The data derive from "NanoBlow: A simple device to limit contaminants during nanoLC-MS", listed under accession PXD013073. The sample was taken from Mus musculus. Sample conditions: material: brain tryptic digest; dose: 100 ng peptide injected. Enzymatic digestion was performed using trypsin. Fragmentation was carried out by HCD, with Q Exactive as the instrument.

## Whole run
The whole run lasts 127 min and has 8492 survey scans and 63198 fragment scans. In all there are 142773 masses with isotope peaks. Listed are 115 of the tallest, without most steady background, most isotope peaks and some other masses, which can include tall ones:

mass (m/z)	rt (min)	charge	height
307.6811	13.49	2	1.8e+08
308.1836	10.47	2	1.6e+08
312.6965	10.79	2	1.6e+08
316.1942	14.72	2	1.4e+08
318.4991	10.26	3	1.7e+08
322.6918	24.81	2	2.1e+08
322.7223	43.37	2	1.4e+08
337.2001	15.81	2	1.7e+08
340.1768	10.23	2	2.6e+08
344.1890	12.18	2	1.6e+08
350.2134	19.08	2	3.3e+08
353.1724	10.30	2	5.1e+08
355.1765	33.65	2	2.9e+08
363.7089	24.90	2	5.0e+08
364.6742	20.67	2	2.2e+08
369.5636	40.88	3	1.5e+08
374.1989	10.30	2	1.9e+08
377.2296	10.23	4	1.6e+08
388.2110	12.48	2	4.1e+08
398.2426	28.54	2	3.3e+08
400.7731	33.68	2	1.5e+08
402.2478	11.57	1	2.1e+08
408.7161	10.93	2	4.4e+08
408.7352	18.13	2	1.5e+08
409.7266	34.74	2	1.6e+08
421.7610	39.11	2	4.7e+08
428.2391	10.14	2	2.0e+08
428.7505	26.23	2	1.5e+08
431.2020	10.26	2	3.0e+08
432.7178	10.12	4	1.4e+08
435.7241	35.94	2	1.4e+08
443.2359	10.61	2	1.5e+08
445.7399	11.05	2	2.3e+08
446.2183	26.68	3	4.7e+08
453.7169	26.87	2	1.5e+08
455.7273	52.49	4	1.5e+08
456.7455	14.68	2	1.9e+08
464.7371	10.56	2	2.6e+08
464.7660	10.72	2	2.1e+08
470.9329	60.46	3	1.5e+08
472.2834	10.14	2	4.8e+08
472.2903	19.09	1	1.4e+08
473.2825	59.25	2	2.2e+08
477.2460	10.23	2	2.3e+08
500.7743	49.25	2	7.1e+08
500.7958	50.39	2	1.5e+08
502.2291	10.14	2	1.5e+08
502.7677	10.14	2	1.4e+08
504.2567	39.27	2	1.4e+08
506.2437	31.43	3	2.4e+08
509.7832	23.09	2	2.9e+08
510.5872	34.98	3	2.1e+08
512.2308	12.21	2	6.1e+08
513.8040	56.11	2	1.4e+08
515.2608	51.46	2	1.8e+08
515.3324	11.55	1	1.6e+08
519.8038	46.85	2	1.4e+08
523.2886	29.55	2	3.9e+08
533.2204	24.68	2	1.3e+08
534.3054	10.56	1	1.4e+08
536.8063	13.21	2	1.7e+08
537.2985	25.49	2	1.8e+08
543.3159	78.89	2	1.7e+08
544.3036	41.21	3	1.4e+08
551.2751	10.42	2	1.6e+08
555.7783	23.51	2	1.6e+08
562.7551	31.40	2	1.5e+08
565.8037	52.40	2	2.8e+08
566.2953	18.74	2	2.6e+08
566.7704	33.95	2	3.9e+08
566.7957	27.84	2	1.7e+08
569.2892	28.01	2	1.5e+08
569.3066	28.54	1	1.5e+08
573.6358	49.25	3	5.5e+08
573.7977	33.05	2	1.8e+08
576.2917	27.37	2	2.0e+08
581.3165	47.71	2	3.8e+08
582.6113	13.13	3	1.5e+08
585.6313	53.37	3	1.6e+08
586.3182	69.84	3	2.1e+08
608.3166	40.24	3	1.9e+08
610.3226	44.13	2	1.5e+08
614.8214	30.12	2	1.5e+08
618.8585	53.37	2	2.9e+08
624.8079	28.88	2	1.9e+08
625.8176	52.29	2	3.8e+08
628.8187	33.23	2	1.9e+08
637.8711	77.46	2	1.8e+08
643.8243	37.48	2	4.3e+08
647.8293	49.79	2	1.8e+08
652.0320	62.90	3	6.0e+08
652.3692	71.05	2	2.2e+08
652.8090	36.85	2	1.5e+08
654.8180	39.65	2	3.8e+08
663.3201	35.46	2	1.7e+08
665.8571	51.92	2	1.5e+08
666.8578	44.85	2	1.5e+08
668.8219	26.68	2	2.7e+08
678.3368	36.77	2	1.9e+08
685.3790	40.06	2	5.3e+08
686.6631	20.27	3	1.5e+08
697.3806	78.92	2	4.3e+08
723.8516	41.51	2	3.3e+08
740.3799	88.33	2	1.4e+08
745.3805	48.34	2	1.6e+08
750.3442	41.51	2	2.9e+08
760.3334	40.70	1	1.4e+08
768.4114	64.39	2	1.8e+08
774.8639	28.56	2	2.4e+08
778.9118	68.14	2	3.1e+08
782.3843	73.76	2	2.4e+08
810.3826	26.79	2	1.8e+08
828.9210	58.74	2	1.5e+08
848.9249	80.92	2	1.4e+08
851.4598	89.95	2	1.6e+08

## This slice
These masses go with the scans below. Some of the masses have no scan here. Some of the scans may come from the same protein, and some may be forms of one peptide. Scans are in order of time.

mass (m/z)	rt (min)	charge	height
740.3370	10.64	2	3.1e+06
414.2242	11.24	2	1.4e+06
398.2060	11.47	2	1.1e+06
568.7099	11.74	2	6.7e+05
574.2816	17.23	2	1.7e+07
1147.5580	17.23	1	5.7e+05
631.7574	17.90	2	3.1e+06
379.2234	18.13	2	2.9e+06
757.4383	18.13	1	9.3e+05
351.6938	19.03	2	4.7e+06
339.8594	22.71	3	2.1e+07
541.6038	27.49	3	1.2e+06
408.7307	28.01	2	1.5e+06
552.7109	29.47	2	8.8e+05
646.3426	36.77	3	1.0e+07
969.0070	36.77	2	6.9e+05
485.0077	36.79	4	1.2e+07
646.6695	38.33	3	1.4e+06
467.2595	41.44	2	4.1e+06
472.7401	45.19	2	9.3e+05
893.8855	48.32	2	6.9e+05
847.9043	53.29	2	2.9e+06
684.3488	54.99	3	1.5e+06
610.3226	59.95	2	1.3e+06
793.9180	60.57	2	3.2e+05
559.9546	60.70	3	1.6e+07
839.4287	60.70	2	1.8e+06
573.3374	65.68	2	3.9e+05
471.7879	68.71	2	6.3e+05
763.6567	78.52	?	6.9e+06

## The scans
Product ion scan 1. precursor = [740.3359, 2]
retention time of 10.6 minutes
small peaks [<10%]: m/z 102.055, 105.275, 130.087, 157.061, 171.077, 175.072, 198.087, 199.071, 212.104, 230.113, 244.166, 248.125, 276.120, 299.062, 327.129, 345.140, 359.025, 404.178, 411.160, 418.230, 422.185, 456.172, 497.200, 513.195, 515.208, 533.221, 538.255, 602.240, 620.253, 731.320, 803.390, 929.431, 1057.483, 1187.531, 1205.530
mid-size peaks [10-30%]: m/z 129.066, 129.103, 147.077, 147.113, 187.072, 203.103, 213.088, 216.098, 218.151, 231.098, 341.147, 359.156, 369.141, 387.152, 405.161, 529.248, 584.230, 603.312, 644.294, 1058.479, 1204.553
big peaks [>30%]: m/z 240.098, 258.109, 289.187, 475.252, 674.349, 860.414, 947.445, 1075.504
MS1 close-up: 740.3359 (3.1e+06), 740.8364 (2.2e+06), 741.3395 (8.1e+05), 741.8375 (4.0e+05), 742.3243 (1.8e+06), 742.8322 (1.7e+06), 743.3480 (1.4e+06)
Matches:
1. SSTEQSGEAQGEAAK (prob. 99%)
Source protein: cAMP-dependent protein kinase inhibitor alpha (Pkia, P63248)
Peaks accounted for:
102.055	immonium E
129.103	y1-18
130.087	y1-17
147.077	a2
147.113	y1
157.061	b2-18
175.072	b2
187.072	internal GE
198.087	internal QS-18
203.103	internal TE-28
213.088	internal TE-18
216.098	internal QS
218.151	y2
231.098	internal TE
248.125	a3
258.109	b3-18
276.120	b3
289.187	y3
327.129	internal EQS-18
341.147	internal TEQ-18
345.140	internal EQS
359.156	internal TEQ
387.152	b4-18
405.161	b4
418.230	y4
475.252	y5
515.208	b5-18
529.248	y11-18(2+)
533.221	b5
538.255	y11(2+)
602.240	b6-18
603.312	y6
620.253	b6
644.294	y13-18(2+)
674.349	y7
803.390	y8
860.414	y9
929.431	y10-18
947.445	y10
1058.479	y11-17
1075.504	y11
1204.553	y12

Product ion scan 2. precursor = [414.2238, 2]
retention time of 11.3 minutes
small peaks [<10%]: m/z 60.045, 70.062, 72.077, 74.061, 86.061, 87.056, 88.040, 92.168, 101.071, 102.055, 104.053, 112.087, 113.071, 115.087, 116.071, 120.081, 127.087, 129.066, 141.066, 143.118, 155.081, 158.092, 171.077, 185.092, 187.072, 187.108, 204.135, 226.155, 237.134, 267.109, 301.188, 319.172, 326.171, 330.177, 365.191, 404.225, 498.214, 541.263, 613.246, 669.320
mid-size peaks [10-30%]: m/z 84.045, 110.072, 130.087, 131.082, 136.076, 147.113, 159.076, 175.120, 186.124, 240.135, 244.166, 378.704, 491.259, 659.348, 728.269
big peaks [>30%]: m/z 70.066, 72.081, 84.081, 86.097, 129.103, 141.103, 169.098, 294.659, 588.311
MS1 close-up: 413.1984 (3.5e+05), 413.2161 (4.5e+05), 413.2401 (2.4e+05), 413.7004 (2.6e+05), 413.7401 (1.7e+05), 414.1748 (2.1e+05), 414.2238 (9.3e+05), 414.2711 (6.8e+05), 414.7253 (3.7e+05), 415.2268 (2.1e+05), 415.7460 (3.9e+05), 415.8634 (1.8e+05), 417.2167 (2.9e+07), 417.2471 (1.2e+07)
Matches:
1. APAPSAASR (prob. 99%)
Source protein: Synapsin-2 (Syn2, Q64332)
Peaks accounted for:
60.045	immonium S
70.066	immonium P
112.087	immonium R-17
131.082	internal SA-28
141.066	internal SA-18
141.103	a2
158.092	y1-17
159.076	internal SA
169.098	b2
175.120	y1
185.092	internal PS
240.135	b3
294.659	y6(2+)
330.177	y7(2+)
378.704	y8(2+)
404.225	y4
491.259	y5
588.311	y6
659.348	y7

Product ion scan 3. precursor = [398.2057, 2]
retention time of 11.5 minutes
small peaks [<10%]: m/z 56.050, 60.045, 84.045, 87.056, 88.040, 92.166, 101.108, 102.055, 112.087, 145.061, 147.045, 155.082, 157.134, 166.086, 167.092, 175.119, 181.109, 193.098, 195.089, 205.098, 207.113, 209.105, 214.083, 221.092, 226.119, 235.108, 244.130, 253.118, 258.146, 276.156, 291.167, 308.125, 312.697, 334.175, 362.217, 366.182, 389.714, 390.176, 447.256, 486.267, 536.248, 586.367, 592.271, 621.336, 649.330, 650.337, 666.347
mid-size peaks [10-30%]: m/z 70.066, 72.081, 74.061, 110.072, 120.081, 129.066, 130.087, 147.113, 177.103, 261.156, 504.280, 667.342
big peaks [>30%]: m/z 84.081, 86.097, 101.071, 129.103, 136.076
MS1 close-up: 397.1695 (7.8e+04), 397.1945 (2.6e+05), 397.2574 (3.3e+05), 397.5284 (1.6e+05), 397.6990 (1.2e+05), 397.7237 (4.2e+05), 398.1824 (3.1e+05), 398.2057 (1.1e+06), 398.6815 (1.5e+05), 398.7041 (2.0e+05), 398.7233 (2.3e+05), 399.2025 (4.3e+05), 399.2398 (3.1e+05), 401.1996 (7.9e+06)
Matches:
1. GAYGSVNK (prob. 99%)
Source protein: Dual specificity mitogen-activated protein kinase kinase 4 (Map2k4, P47809)
Peaks accounted for:
60.045	immonium S
72.081	immonium V
84.081	immonium K-17
87.056	immonium N
101.071	a2
101.108	immonium K
129.066	b2
129.103	y1-18
130.087	y1-17
136.076	immonium Y
145.061	internal GS
147.113	y1
193.098	internal YG-28
207.113	internal AY-28
221.092	internal YG
235.108	internal AY
244.130	y2-17
261.156	y2
308.125	internal YGS
334.175	y6(2+)
447.256	y4
486.267	y5-18
504.280	y5
649.330	y6-18
667.342	y6

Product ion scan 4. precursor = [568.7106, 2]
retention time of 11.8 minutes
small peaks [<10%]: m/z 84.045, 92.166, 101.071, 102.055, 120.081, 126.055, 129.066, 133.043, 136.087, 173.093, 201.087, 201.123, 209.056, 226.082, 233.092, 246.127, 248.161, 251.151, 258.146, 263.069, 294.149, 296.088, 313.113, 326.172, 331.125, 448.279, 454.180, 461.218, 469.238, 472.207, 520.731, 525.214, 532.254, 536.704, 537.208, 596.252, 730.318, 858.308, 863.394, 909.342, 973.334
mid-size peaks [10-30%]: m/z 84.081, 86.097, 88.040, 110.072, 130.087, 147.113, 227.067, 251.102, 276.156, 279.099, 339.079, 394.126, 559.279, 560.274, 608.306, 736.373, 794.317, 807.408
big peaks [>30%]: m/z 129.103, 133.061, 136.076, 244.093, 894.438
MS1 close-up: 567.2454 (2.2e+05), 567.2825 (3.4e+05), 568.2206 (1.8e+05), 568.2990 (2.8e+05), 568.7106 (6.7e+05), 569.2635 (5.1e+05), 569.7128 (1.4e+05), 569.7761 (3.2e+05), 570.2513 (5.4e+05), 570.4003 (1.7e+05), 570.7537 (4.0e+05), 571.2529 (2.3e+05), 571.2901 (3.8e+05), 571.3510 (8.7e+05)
Matches:
1. YDDM[Oxidation]AAC[Carbamidomethyl]M[Oxidation]K (prob. 99%)
Source protein: 14-3-3 protein zeta/delta (Ywhaz, P63101)
Peaks accounted for:
84.081	immonium K-17
88.040	immonium D
129.103	y1-18
130.087	y1-17
133.043	immonium C(cam)
136.076	immonium Y
147.113	y1
251.102	a2
279.099	b2
294.149	y2
394.126	b3
454.180	y3
461.218	y4-64
525.214	y4
532.254	y5-64
536.704	precursor-64(2+)
596.252	y5
794.317	y7-64
858.308	y7
909.342	y8-64
973.334	y8
Probable co-eluting peptide: DQSAQC[Carbamidomethyl]TVTK (2+, m/z 569.27): b2 244.093, y2 248.161, b3 331.125, y4 448.279, y5 608.306, y7 807.408, y8 894.438

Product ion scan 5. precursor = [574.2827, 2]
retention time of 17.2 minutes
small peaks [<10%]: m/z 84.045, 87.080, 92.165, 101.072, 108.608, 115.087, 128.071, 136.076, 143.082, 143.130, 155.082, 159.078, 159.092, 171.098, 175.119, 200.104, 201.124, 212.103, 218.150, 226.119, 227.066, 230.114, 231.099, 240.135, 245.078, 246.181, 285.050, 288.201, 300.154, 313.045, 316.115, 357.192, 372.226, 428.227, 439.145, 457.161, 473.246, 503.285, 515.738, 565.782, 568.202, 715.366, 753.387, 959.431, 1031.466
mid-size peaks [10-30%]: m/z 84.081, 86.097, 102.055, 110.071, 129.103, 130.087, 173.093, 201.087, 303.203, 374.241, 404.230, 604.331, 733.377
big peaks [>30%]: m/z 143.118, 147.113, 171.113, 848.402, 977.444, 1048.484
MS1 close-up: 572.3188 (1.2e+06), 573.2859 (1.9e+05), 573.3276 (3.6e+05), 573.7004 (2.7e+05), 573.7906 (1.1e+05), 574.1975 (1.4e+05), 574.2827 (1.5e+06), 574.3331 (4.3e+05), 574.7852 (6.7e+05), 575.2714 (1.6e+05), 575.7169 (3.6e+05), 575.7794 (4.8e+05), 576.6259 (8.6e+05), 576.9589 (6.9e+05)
Matches:
1. VAEDETEAGVK (prob. 99%)
Source protein: Amino acid transporter heavy chain SLC3A2 (Slc3a2, P10852)
Peaks accounted for:
84.045	immonium E-18
84.081	immonium K-17
102.055	immonium E
129.103	y1-18
130.087	y1-17
143.118	a2
147.113	y1
171.113	b2
173.093	internal AE-28
201.087	internal AE
227.066	internal ED-18
231.099	internal ET
245.078	internal ED
246.181	y2
300.154	b3
303.203	y3
316.115	internal AED
374.241	y4
503.285	y5
515.738	y10-18(2+)
604.331	y6
715.366	y7-18
733.377	y7
848.402	y8
959.431	y9-18
977.444	y9
1048.484	y10

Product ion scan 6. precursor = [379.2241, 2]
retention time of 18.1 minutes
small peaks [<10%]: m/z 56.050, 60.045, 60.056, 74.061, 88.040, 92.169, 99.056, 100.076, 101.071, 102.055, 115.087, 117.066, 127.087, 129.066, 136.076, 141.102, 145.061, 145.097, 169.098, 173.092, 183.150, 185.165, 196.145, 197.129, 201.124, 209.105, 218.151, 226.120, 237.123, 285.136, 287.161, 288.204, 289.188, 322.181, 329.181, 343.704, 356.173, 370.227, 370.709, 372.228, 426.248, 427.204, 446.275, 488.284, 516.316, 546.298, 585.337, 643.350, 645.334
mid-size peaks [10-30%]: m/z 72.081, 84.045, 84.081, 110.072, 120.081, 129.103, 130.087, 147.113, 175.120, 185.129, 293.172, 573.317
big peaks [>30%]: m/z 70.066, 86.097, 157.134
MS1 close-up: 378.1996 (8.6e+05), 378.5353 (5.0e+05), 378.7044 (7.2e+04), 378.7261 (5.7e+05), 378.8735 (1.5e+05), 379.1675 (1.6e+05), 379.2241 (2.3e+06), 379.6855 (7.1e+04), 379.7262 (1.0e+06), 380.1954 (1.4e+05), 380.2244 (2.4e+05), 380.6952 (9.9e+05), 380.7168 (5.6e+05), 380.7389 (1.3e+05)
Matches:
1. ALFHAAK (prob. 99%)
Source protein: Gamma-soluble NSF attachment protein (Napg, Q9CWZ7)
Peaks accounted for:
84.081	immonium K-17
86.097	immonium L/I
110.072	immonium H
120.081	immonium F
129.103	y1-18
130.087	y1-17
147.113	y1
157.134	a2
185.129	b2
201.124	y2-17
209.105	internal HA
218.151	y2
285.136	internal FH
287.161	y5(2+)
289.188	y3
343.704	y6(2+)
356.173	internal FHA
370.709	precursor-17(2+)
426.248	y4
573.317	y5

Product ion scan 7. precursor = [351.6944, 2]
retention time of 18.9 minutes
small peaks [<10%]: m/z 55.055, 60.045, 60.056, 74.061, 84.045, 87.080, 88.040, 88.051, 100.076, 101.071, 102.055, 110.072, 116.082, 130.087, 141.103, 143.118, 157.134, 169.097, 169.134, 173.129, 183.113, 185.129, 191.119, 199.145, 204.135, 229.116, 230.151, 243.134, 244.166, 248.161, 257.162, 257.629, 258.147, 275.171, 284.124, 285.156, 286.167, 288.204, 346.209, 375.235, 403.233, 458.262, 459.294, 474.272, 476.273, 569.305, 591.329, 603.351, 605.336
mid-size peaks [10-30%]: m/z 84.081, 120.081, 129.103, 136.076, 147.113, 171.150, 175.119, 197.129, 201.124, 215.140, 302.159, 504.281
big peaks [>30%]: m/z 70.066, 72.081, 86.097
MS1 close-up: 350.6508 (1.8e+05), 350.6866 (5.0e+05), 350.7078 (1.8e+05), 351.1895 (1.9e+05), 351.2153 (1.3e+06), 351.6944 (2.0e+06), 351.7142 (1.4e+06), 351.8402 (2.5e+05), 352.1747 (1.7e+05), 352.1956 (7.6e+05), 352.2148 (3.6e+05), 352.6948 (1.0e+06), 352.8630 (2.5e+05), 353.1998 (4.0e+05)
Matches:
1. AVEGAAGK (prob. 98%)
Source protein: Peptidyl-prolyl cis-trans isomerase FKBP5 (Fkbp5, Q64378)
Peaks accounted for:
72.081	immonium V
84.045	immonium E-18
84.081	immonium K-17
102.055	immonium E
129.103	y1-18
130.087	y1-17
143.118	a2
147.113	y1
204.135	y2
257.162	y3-18
258.147	y3-17
275.171	y3
346.209	y4
403.233	y5

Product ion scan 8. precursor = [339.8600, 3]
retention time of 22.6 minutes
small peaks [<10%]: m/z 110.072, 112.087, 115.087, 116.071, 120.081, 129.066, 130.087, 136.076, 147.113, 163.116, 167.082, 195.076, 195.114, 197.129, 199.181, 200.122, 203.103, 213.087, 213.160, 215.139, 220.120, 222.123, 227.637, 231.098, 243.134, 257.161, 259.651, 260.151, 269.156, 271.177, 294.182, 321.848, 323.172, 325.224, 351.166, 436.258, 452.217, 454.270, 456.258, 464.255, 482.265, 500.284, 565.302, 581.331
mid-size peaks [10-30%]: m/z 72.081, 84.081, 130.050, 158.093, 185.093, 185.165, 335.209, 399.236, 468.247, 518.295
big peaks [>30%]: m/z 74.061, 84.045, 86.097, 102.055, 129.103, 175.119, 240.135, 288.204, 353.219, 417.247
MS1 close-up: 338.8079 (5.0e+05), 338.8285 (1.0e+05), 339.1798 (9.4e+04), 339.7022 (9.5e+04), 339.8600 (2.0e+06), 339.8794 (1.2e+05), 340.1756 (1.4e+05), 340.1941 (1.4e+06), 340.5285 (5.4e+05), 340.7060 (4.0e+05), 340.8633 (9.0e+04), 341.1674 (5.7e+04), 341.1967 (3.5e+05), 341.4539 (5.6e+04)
Matches:
1. EKIETELR (prob. 99%)
Source protein: 14-3-3 protein zeta/delta (Ywhaz, P63101)
Peaks accounted for:
74.061	immonium T
84.045	immonium E-18
84.081	immonium K-17
86.097	immonium L/I
102.055	a1
112.087	immonium R-17
158.093	y1-17
175.119	y1
200.122	y3-18(2+)
203.103	internal ET-28
213.087	internal ET-18
215.139	internal IE-28
231.098	internal ET
240.135	b2-18
243.134	internal IE
259.651	y4(2+)
271.177	y2-17
288.204	y2
353.219	b3-18
399.236	y3-18
417.247	y3
482.265	b4-18
500.284	y4-18
518.295	y4

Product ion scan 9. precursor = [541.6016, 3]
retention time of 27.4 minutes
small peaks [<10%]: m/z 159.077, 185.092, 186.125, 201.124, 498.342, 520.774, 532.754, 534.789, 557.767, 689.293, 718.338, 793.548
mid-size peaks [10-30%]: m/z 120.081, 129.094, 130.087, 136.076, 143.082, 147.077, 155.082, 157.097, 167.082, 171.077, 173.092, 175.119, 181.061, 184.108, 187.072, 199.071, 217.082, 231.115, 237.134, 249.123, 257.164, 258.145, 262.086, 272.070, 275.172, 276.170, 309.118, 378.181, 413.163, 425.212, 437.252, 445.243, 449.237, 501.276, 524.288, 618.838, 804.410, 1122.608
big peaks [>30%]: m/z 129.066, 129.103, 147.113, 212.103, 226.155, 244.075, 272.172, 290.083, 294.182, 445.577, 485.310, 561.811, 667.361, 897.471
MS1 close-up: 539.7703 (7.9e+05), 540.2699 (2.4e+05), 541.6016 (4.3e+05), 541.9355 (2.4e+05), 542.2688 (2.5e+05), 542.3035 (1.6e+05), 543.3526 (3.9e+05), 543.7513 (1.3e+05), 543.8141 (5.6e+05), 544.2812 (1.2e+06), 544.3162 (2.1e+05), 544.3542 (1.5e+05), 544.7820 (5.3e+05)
Matches:
1. EC[Carbamidomethyl]PNPKPDEAPLQK (prob. 99%)
Source protein: Semaphorin-7A (Sema7a, Q9QUR8)
Peaks accounted for:
129.103	y1-18
130.087	y1-17
147.113	y1
257.164	y2-18
258.145	y2-17
262.086	a2
272.070	b2-18
275.172	y2
290.083	b2
437.252	internal PNPK
445.243	y12(3+)
445.577	y12(3+)+i
449.237	y8(2+)
485.310	y4
561.811	y10(2+)
618.838	y11(2+)
667.361	y12(2+)
897.471	y8
1122.608	y10

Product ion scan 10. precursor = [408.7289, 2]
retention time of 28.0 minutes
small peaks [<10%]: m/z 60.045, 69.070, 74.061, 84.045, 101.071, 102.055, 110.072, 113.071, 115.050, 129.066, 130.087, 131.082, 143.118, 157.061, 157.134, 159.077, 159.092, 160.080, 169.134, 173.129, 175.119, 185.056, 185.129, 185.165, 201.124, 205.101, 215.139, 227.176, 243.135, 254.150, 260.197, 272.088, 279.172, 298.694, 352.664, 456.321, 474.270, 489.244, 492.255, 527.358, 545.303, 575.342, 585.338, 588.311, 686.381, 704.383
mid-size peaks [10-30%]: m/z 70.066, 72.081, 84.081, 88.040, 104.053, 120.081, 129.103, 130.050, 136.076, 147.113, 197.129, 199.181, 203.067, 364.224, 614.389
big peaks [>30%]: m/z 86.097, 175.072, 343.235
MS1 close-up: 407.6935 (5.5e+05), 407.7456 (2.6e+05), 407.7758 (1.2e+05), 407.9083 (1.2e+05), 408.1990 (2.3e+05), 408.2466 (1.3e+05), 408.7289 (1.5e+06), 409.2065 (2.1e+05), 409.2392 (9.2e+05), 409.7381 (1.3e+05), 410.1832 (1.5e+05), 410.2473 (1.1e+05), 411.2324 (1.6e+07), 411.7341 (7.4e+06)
Matches:
1. DSSALPVK (prob. 99%)
Source protein: DmX-like protein 2 (Dmxl2, Q8BPN8)
Peaks accounted for:
60.045	immonium S
70.066	immonium P
72.081	immonium V
84.081	immonium K-17
86.097	immonium L/I
88.040	a1
129.103	y1-18
130.087	y1-17
131.082	internal SA-28
147.113	y1
157.134	internal AL-28
159.077	internal SA
169.134	internal PV-28
175.072	a2
185.056	b2-18
185.129	internal AL
197.129	internal PV
203.067	b2
272.088	b3-18
298.694	y6-18(2+)
343.235	y3
456.321	y4
527.358	y5
614.389	y6

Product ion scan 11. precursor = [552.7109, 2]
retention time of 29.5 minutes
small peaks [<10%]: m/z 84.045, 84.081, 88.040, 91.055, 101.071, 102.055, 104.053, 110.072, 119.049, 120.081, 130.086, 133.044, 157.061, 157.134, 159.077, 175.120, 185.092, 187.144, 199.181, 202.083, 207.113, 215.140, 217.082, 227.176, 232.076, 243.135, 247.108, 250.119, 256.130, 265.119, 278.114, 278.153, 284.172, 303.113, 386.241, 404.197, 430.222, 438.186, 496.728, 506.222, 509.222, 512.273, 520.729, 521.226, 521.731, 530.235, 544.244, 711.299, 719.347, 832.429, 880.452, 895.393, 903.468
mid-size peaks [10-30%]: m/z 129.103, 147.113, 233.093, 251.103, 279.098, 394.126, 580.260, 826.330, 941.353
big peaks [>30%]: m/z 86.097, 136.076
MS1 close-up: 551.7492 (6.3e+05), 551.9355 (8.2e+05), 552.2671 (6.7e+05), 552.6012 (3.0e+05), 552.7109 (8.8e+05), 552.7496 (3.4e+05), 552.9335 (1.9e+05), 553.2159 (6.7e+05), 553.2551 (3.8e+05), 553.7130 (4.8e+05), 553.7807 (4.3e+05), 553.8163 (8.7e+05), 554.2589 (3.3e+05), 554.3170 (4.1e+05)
Compared with scan 4, the neutral mass is about 32.00 Da lighter. Recurring here: scan 4's b2, b3 and y1. Shifted by that mass: scan 4's y8 to 941.353.
Matches:
1. YDDMAAC[Carbamidomethyl]MK (prob. 99%)
Source protein: 14-3-3 protein zeta/delta (Ywhaz, P63101)
Peaks accounted for:
84.081	immonium K-17
88.040	immonium D
104.053	immonium M
129.103	y1-18
130.086	y1-17
133.044	immonium C(cam)
136.076	immonium Y
147.113	y1
232.076	internal AC[Carbamidomethyl]
251.103	a2
278.153	y2
279.098	b2
303.113	internal AAC[Carbamidomethyl]
394.126	b3
438.186	y3
509.222	y4
580.260	y5
711.299	y6
826.330	y7
941.353	y8

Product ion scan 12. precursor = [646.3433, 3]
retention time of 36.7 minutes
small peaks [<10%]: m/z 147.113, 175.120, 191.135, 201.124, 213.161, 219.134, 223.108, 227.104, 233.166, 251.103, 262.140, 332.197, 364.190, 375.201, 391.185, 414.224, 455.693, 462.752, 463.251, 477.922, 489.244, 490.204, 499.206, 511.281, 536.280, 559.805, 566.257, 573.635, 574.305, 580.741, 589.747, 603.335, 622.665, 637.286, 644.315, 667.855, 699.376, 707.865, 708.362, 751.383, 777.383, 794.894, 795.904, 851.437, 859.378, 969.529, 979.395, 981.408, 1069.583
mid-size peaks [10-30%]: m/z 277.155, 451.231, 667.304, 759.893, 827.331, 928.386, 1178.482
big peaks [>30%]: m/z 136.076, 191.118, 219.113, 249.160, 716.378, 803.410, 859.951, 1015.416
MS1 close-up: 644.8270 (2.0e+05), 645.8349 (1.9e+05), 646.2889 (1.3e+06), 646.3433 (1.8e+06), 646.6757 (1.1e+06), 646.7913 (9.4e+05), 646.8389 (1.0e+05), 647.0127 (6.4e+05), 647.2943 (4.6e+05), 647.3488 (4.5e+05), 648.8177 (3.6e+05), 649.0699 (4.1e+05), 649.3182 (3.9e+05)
Matches:
1. AFLSSPEHVNRPINGNGK (prob. 99%)
Source protein: Glutathione S-transferase P 1 (Gstp1, P19157) (or a close relative)
Peaks accounted for:
147.113	y1
191.118	a2
219.113	b2
332.197	b3
375.201	y4
489.244	y5
573.635	y16(3+)
603.335	y11(2+)
622.665	y17(3+)
667.855	y12(2+)
699.376	y7
707.865	y13-17(2+)
708.362	y13-17(2+)+i
716.378	y13(2+)
751.383	y14-17(2+)
759.893	y14(2+)
794.894	y15-17(2+)
803.410	y15(2+)
851.437	y16-17(2+)
859.951	y16(2+)
969.529	y9
Probable co-eluting peptide: IYSTC[Carbamidomethyl]TDFER (2+, m/z 646.29): y1 175.120, b2 277.155, b3 364.190, y3 451.231, y4 566.257, y5 667.304, y7 928.386, y8 1015.416, y9 1178.482

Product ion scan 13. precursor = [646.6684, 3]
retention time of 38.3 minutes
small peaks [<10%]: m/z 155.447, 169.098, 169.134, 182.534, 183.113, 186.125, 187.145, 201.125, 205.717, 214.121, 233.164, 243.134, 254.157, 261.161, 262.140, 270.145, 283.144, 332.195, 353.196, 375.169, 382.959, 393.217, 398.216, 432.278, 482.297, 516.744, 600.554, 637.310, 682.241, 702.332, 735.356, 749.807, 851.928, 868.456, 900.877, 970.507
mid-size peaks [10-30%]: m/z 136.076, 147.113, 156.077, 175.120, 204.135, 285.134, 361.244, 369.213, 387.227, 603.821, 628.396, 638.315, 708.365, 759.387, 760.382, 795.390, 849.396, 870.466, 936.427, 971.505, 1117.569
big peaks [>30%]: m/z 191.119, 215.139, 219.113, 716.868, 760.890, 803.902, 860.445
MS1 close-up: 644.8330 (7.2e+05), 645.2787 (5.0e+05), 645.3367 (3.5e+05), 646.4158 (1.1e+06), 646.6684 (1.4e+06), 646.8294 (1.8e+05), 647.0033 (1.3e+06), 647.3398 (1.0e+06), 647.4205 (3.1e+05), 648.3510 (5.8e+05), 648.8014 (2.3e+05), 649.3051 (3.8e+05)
Relative to scan 12, the neutral mass is about 0.98 Da heavier. Recurring here: that scan's b2, b3 and y1. Moved by the same mass, divided by the ion's charge: scan 12's y9 to 970.507, y11(2+) to 603.821, y13(2+) to 716.868, y14(2+) to 760.382, y15(2+) to 803.902.
Matches:
1. AFLSSPEHVNRPINGN[Deamidated]GK (prob. 55%)
2. AFLSSPEHVNRPIN[Deamidated]GNGK (prob. 25%)
3. AFLSSPEHVN[Deamidated]RPINGNGK (prob. 5%)
The doubt is over which residue is modified.
Source protein: Glutathione S-transferase P 1 (Gstp1, P19157) (or a close relative)
Fragments explained for the leading candidate:
147.113	y1
183.113	internal LS-18
186.125	y2-18
191.119	a2
201.125	internal LS
204.135	y2
214.121	internal VN
219.113	b2
233.164	internal FL-28
261.161	internal FL
332.195	b3
603.821	y11(2+)
716.868	y13(2+)
760.382	y14(2+)
760.890	y14(2+)+i
795.390	y15-17(2+)
803.902	y15(2+)
851.928	y16-17(2+)
860.445	y16(2+)
970.507	y9

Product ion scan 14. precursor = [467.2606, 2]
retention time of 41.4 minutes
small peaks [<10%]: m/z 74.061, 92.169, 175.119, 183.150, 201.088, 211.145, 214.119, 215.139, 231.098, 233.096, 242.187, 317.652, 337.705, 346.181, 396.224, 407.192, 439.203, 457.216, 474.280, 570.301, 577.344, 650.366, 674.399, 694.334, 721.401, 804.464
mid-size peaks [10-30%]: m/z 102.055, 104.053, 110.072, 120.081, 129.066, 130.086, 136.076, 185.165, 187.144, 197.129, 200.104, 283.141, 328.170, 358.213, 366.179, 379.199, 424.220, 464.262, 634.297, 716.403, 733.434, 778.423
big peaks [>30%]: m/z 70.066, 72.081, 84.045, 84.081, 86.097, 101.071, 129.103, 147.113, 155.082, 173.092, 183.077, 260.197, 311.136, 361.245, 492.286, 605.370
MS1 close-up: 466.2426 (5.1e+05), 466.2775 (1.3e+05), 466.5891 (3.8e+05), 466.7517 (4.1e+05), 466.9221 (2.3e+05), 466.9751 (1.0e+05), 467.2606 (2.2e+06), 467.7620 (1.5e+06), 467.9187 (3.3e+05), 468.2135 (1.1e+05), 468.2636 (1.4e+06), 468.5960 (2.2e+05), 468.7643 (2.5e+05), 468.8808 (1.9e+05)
Matches:
1. EAQLMTLK (prob. 99%)
Source protein: Glycerol-3-phosphate dehydrogenase, mitochondrial (Gpd2, Q64521)
Peaks accounted for:
74.061	immonium T
84.045	immonium E-18
84.081	immonium K-17
86.097	immonium L/I
101.071	immonium Q
102.055	a1
104.053	immonium M
129.103	y1-18
130.086	y1-17
147.113	y1
173.092	a2
183.077	b2-18
187.144	internal TL-28
197.129	internal TL-18
200.104	internal AQ
201.088	b2
215.139	internal TL
233.096	internal MT
242.187	y2-18
260.197	y2
311.136	b3-18
328.170	internal LMT-18
346.181	internal LMT
358.213	y6-18(2+)
361.245	y3
424.220	b4-18
474.280	y4-18
492.286	y4
605.370	y5
716.403	y6-17
733.434	y6
804.464	y7

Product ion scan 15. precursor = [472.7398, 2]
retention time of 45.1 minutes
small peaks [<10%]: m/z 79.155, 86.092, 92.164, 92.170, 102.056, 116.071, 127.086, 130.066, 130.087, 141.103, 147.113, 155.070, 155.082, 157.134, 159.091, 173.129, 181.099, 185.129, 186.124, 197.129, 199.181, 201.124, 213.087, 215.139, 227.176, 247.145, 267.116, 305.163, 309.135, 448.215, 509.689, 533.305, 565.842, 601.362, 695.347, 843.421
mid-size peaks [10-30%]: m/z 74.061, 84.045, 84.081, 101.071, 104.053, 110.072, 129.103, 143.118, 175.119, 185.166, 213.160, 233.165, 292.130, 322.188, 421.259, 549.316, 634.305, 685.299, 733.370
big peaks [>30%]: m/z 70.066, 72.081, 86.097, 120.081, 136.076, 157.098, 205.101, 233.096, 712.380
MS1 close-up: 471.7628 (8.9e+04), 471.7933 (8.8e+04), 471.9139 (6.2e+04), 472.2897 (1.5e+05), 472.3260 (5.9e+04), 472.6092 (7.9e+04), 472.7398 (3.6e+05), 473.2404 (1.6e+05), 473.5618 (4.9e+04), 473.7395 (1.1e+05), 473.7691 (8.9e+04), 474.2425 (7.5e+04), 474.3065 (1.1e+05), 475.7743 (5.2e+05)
Matches:
1. TMYQVFR (prob. 99%)
Source protein: Long-chain-fatty-acid--CoA ligase 6 (Acsl6, Q91WC3)
Peaks accounted for:
72.081	immonium V
74.061	a1
84.045	immonium Q-17
101.071	immonium Q
104.053	immonium M
120.081	immonium F
136.076	immonium Y
175.119	y1
205.101	a2
233.096	b2
247.145	internal VF
292.130	internal YQ
305.163	y2-17
322.188	y2
421.259	y3
549.316	y4
695.347	y5-17
712.380	y5
843.421	y6

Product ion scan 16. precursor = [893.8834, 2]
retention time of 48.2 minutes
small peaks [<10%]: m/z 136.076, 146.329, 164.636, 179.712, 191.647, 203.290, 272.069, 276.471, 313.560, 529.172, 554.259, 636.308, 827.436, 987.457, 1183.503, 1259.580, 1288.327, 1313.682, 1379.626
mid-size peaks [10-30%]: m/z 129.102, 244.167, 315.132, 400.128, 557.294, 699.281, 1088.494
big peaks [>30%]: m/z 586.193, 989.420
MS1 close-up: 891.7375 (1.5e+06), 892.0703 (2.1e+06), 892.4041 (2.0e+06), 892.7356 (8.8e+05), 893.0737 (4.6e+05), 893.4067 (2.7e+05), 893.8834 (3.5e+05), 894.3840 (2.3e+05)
Matches:
1. C[Carbamidomethyl]Q[Ammonia-loss]QEGLVPEGSADEER (prob. 30%)
2. C[Carbamidomethyl]QQ[Ammonia-loss]EGLVPEGSADEER (prob. 5%)
The doubt is over which residue is modified.
Source protein: F-box only protein 2 (Fbxo2, Q80UW2), if the peptide is right
Fragments explained for the leading candidate:
272.069	b2
315.132	internal QEG
400.128	b3
529.172	b4
586.193	b5
699.281	b6
989.420	y9
1088.494	y10

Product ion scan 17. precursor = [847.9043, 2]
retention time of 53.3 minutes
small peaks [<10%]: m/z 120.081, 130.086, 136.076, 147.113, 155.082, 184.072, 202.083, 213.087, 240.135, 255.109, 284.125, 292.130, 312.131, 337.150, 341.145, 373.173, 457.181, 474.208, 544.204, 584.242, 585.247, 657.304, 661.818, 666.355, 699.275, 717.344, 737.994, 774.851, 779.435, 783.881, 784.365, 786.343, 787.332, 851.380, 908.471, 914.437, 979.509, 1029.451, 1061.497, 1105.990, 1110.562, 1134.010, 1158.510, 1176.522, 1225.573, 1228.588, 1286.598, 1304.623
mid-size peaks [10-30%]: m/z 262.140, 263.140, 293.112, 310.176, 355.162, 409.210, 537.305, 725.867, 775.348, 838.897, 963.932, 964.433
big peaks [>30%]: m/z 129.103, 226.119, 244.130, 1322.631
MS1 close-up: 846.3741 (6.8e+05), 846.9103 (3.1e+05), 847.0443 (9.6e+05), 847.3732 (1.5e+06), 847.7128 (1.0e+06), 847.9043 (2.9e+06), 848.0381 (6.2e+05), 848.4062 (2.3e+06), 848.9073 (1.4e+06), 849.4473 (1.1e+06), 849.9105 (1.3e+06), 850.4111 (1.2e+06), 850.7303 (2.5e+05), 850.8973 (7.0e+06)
Matches:
1. DKEPDVLFVGDSM[Oxidation]VQ (prob. 30%)
Source protein: Platelet-activating factor acetylhydrolase IB subunit alpha2 (Pafah1b2, Q61206), if the peptide is right
Peaks accounted for:
120.081	immonium F
226.119	b2-18
244.130	b2
355.162	b3-18
373.173	b3
585.247	b5
774.851	b14(2+)
775.348	b14(2+)+i
838.897	precursor-18(2+)
1110.562	y10
1225.573	y11
1304.623	y12-18
1322.631	y12

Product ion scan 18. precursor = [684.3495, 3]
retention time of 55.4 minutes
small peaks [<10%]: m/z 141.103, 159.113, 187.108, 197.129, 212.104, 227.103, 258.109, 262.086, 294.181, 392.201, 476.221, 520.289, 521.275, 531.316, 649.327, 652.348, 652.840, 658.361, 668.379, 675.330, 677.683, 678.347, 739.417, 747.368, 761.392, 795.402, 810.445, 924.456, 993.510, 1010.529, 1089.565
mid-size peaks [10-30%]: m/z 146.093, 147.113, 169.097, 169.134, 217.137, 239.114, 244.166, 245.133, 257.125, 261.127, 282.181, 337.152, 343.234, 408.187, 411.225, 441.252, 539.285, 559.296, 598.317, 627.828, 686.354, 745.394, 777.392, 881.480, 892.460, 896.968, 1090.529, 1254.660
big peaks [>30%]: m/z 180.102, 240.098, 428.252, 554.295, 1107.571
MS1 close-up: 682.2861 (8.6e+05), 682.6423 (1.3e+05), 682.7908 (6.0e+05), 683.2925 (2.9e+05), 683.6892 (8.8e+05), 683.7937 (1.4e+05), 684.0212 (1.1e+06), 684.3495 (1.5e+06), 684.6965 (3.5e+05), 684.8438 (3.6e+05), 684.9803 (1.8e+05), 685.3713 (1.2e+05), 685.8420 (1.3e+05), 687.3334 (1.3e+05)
Matches: not identified

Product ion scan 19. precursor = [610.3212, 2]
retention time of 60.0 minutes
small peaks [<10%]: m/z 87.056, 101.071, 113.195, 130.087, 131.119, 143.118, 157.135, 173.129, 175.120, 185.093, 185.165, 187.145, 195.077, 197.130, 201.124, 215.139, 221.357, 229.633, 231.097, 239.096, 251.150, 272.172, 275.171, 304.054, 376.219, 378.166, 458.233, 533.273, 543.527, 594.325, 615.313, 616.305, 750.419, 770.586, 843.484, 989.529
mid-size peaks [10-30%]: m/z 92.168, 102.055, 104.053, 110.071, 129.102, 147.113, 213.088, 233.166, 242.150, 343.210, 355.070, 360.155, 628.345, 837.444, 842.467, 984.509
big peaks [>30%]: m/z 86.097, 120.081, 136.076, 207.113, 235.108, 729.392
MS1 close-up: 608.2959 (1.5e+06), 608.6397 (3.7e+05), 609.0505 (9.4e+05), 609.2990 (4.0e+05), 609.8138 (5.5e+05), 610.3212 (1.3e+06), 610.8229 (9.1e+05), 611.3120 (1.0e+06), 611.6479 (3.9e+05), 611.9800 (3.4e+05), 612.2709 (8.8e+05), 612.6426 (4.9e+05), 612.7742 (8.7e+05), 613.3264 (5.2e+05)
Matches:
1. ETFITGLDAPR (prob. 99%)
Source protein: Tenascin (Tnc, Q80YX1)
Peaks accounted for:
86.097	immonium L/I
102.055	a1
120.081	immonium F
175.120	y1
187.145	internal IT-28
197.130	internal IT-18
213.088	b2-18
215.139	internal IT
231.097	b2
272.172	y2
343.210	y3
360.155	b3-18
378.166	b3
458.233	y4
628.345	y6
729.392	y7
842.467	y8
989.529	y9

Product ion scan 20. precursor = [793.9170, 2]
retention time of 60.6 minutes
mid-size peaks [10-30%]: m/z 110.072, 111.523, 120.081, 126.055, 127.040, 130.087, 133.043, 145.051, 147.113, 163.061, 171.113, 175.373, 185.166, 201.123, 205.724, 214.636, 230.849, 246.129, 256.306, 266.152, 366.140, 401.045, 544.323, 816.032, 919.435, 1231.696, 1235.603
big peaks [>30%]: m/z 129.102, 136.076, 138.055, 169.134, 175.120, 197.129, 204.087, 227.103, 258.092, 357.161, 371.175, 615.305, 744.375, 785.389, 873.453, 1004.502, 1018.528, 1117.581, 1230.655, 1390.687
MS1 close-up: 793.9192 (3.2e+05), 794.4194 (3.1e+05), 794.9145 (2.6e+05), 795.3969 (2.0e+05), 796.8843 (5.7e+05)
Matches:
1. VPC[Carbamidomethyl]ILMNNTQQLR (prob. 99%)
Source protein: Protein unc-13 homolog A (Unc13a, Q4KUS2)
Peaks accounted for:
133.043	immonium C(cam)
169.134	a2
175.120	y1
197.129	b2
357.161	b3
371.175	internal PC[Carbamidomethyl]I
544.323	y4
615.305	internal PC[Carbamidomethyl]ILM
744.375	y12(2+)
785.389	precursor-17(2+)
873.453	y7
1004.502	y8
1117.581	y9
1230.655	y10
1390.687	y11

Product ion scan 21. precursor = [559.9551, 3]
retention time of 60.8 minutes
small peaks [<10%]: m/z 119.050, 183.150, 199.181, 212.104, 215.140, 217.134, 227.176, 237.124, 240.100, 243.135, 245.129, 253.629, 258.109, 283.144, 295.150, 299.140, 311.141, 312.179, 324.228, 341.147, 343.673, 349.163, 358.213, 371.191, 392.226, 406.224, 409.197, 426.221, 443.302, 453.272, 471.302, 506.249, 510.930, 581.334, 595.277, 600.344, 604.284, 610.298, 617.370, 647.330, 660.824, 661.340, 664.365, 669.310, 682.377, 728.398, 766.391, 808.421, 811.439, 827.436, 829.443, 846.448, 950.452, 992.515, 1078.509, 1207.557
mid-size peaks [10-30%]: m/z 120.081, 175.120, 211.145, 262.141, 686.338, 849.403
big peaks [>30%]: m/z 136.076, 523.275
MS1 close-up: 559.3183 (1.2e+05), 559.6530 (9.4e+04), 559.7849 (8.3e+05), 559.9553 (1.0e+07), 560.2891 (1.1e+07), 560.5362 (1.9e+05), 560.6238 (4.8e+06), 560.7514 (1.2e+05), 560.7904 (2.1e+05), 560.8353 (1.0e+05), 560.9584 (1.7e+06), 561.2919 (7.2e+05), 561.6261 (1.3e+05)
Matches:
1. FPLIEQTYYPNHR (prob. 99%)
Source protein: Synapsin-2 (Syn2, Q64332)
Peaks accounted for:
120.081	immonium F
136.076	immonium Y
175.120	y1
183.150	internal PL-28
199.181	internal LI-28
211.145	internal PL
212.104	internal PN
215.140	internal IE-28
217.134	a2
227.176	internal LI
240.100	internal EQ-18
243.135	internal IE
245.129	b2
253.629	y4-17(2+)
258.109	internal EQ
262.141	y4(2+)
295.150	y2-17
312.179	y2
324.228	internal PLI
343.673	y5(2+)
349.163	internal PNH
358.213	b3
371.191	internal IEQ
409.197	y3-17
426.221	y3
443.302	a4
453.272	internal PLIE
471.302	b4
506.249	y4-17
510.930	y12(3+)
523.275	y4
581.334	internal PLIEQ
595.277	y9-18(2+)
600.344	b5
604.284	y9(2+)
660.824	y10(2+)
669.310	y5-17
682.377	internal PLIEQT
686.338	y5
728.398	b6
811.439	b7-18
829.443	b7
849.403	y6
950.452	y7
992.515	b8
1078.509	y8
1207.557	y9

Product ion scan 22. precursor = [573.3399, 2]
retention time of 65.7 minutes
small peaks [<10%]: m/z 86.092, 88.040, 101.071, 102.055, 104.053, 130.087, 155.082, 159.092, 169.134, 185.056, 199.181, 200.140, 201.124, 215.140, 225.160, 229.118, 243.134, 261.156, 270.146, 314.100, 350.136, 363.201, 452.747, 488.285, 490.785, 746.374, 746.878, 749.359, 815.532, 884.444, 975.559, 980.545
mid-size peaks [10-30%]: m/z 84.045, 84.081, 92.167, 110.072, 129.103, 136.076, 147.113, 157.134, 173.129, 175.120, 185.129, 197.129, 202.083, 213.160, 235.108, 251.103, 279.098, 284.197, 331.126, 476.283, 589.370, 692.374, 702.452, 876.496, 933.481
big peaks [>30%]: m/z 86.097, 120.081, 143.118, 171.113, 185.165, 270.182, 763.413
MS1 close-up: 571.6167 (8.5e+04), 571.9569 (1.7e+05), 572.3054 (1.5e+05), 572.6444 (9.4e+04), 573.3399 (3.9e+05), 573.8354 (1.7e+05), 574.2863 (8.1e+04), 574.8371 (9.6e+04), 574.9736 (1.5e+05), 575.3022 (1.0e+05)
Matches:
1. AVVLAGFGGLNK (prob. 99%)
Source protein: Synaptic vesicle membrane protein VAT-1 homolog-like (Vat1l, Q80TB8)
Peaks accounted for:
84.081	immonium K-17
86.097	immonium L/I
120.081	immonium F
129.103	y1-18
130.087	y1-17
143.118	a2
147.113	y1
157.134	internal LA-28
171.113	b2
185.129	internal LA
185.165	internal VL-28
213.160	internal VL
261.156	y2
270.182	b3
284.197	internal VLA
488.285	y5
692.374	y7
763.413	y8
876.496	y9
975.559	y10

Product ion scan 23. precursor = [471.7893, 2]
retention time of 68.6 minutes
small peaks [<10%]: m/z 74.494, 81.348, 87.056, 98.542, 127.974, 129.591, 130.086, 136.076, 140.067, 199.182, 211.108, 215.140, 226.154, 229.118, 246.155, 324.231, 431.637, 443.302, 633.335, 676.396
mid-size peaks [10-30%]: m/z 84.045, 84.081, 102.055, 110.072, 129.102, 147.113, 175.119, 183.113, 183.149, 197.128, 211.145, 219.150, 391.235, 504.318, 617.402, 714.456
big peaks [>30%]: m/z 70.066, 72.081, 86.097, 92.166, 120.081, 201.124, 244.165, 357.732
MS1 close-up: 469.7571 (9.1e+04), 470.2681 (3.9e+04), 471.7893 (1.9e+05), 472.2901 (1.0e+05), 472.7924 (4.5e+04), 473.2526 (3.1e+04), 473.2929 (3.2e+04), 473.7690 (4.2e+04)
Matches:
1. EVPLIFPK (prob. 99%)
Source protein: Acyl-coenzyme A thioesterase 9, mitochondrial (Acot9, Q9R0X4) (or a close relative)
Peaks accounted for:
70.066	immonium P
72.081	immonium V
84.045	immonium E-18
84.081	immonium K-17
86.097	immonium L/I
102.055	a1
120.081	immonium F
129.102	y1-18
130.086	y1-17
147.113	y1
183.149	internal PL-28
197.128	internal VP
201.124	a2
211.108	b2-18
211.145	internal PL
226.154	y2-18
229.118	b2
244.165	y2
324.231	internal PLI
357.732	y6(2+)
391.235	y3
504.318	y4
617.402	y5
714.456	y6

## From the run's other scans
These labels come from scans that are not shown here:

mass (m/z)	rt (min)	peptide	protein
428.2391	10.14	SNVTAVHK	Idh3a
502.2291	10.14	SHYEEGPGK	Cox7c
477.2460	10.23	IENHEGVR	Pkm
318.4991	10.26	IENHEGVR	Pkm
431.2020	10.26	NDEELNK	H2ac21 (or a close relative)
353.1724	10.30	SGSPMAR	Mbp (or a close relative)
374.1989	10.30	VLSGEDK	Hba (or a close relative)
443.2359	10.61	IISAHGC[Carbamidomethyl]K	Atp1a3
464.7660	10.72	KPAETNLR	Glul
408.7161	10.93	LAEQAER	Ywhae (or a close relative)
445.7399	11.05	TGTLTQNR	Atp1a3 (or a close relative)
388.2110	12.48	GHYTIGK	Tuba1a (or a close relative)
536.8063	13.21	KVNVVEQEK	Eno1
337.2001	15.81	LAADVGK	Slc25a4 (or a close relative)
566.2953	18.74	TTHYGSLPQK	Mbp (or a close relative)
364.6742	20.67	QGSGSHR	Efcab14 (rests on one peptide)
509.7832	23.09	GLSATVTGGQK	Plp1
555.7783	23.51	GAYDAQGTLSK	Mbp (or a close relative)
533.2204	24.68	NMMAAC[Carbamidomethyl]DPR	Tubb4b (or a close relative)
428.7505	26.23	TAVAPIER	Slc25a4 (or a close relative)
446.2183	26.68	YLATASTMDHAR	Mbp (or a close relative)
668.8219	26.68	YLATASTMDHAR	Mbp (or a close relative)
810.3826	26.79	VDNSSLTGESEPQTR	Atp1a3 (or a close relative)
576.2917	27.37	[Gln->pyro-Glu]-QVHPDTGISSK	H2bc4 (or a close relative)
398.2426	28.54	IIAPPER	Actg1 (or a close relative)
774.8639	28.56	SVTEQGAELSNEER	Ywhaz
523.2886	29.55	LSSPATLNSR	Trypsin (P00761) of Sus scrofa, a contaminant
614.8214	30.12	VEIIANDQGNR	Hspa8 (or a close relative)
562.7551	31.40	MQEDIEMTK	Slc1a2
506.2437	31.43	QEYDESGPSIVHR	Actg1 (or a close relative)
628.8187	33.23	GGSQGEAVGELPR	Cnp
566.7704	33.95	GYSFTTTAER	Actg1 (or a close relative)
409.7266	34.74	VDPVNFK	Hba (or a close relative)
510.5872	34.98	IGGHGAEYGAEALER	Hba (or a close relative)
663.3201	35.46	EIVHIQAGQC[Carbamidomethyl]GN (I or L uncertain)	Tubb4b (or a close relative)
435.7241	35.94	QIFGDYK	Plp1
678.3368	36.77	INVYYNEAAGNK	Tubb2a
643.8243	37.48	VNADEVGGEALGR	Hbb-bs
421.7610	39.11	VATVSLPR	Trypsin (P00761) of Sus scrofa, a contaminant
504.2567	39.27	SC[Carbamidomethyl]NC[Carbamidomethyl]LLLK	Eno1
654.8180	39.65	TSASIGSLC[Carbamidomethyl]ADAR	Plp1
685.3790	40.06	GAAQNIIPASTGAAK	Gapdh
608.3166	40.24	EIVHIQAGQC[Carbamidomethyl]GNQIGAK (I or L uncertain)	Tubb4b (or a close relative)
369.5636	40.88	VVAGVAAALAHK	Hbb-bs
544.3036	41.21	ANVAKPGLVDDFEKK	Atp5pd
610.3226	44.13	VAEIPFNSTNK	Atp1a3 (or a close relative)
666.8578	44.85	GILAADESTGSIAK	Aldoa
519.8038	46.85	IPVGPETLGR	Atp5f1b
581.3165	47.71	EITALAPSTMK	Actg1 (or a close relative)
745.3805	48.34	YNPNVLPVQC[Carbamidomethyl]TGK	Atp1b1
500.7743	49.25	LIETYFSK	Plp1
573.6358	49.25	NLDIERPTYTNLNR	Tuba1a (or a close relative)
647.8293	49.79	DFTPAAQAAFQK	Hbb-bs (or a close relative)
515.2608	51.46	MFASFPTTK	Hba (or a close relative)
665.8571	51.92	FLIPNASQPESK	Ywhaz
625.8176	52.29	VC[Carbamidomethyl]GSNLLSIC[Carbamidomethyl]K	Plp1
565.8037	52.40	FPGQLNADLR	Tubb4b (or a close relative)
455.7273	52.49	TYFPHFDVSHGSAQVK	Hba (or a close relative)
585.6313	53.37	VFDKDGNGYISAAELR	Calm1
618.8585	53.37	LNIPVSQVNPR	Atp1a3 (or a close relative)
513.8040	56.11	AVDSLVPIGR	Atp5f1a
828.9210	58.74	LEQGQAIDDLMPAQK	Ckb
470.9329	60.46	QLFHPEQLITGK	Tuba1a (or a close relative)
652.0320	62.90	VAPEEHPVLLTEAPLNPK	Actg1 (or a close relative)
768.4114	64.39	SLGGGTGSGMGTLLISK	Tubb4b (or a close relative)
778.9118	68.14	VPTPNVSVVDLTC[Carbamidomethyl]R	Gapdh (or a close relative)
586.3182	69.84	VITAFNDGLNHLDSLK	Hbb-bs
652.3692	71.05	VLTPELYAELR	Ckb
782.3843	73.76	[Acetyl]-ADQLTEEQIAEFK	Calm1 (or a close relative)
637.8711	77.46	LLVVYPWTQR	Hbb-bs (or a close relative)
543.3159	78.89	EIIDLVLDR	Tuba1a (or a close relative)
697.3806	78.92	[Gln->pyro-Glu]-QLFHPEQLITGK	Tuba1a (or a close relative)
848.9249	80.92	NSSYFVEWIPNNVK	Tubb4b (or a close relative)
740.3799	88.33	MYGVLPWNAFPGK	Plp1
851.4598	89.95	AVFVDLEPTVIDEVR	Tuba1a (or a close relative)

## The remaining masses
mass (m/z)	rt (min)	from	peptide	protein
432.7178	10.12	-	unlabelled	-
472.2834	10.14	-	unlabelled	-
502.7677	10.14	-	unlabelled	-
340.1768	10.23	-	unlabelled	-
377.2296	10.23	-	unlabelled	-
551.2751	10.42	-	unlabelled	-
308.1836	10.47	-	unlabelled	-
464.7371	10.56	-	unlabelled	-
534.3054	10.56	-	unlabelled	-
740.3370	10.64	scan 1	SSTEQSGEAQGEAAK	Pkia
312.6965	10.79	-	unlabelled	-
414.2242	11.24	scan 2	APAPSAASR	Syn2
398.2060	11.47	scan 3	GAYGSVNK	Map2k4
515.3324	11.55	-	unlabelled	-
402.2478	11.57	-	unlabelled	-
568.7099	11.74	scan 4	YDDM[Oxidation]AAC[Carbamidomethyl]M[Oxidation]K	Ywhaz
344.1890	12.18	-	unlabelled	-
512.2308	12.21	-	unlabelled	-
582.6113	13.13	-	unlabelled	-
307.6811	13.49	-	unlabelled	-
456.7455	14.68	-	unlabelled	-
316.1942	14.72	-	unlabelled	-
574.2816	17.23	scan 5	VAEDETEAGVK	Slc3a2
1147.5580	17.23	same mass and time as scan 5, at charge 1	VAEDETEAGVK	Slc3a2
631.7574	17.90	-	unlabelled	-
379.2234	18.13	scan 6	ALFHAAK	Napg
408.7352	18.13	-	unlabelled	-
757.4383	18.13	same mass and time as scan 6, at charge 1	ALFHAAK	Napg
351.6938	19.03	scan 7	AVEGAAGK	Fkbp5
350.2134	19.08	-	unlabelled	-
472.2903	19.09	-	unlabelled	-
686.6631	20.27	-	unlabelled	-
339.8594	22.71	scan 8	EKIETELR	Ywhaz
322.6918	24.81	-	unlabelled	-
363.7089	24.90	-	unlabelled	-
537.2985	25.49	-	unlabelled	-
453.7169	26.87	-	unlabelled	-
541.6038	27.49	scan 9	EC[Carbamidomethyl]PNPKPDEAPLQK	Sema7a
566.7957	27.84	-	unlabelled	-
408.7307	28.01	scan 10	DSSALPVK	Dmxl2
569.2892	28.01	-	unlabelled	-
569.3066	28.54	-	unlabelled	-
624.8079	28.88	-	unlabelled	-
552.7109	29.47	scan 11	YDDMAAC[Carbamidomethyl]MK	Ywhaz
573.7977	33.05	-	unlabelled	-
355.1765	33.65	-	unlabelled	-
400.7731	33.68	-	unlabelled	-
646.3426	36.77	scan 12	AFLSSPEHVNRPINGNGK	Gstp1 (or a close relative)
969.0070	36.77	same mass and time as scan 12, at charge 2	AFLSSPEHVNRPINGNGK	Gstp1 (or a close relative)
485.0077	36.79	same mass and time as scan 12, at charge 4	AFLSSPEHVNRPINGNGK	Gstp1 (or a close relative)
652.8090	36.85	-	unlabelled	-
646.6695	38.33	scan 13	AFLSSPEHVNRPINGN[Deamidated]GK (site uncertain)	Gstp1 (or a close relative)
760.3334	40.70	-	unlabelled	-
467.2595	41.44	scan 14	EAQLMTLK	Gpd2
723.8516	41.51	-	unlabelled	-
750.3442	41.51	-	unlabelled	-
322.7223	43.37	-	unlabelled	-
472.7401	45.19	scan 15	TMYQVFR	Acsl6
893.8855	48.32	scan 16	C[Carbamidomethyl]Q[Ammonia-loss]QEGLVPEGSADEER (only a guess)	Fbxo2, if the peptide is right
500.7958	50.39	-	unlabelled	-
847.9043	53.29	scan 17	DKEPDVLFVGDSM[Oxidation]VQ (only a guess)	Pafah1b2, if the peptide is right
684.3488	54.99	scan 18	unlabelled	-
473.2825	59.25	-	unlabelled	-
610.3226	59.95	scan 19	ETFITGLDAPR	Tnc
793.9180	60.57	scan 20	VPC[Carbamidomethyl]ILMNNTQQLR	Unc13a
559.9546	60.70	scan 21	FPLIEQTYYPNHR	Syn2
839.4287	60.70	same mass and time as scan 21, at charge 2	FPLIEQTYYPNHR	Syn2
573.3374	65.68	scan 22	AVVLAGFGGLNK	Vat1l
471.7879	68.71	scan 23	EVPLIFPK	Acot9 (or a close relative)
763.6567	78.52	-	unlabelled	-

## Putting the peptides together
- Scans 2 and 21: 2 peptides of Synapsin-2 (Syn2, Q64332). These scans cover residues 104-112 and 245-257 of its 586 residues.
- Scans 4, 8 and 11: 2 peptides of 14-3-3 protein zeta/delta (Ywhaz, P63101). These scans cover residues 19-27 and 84-91 of its 245 residues.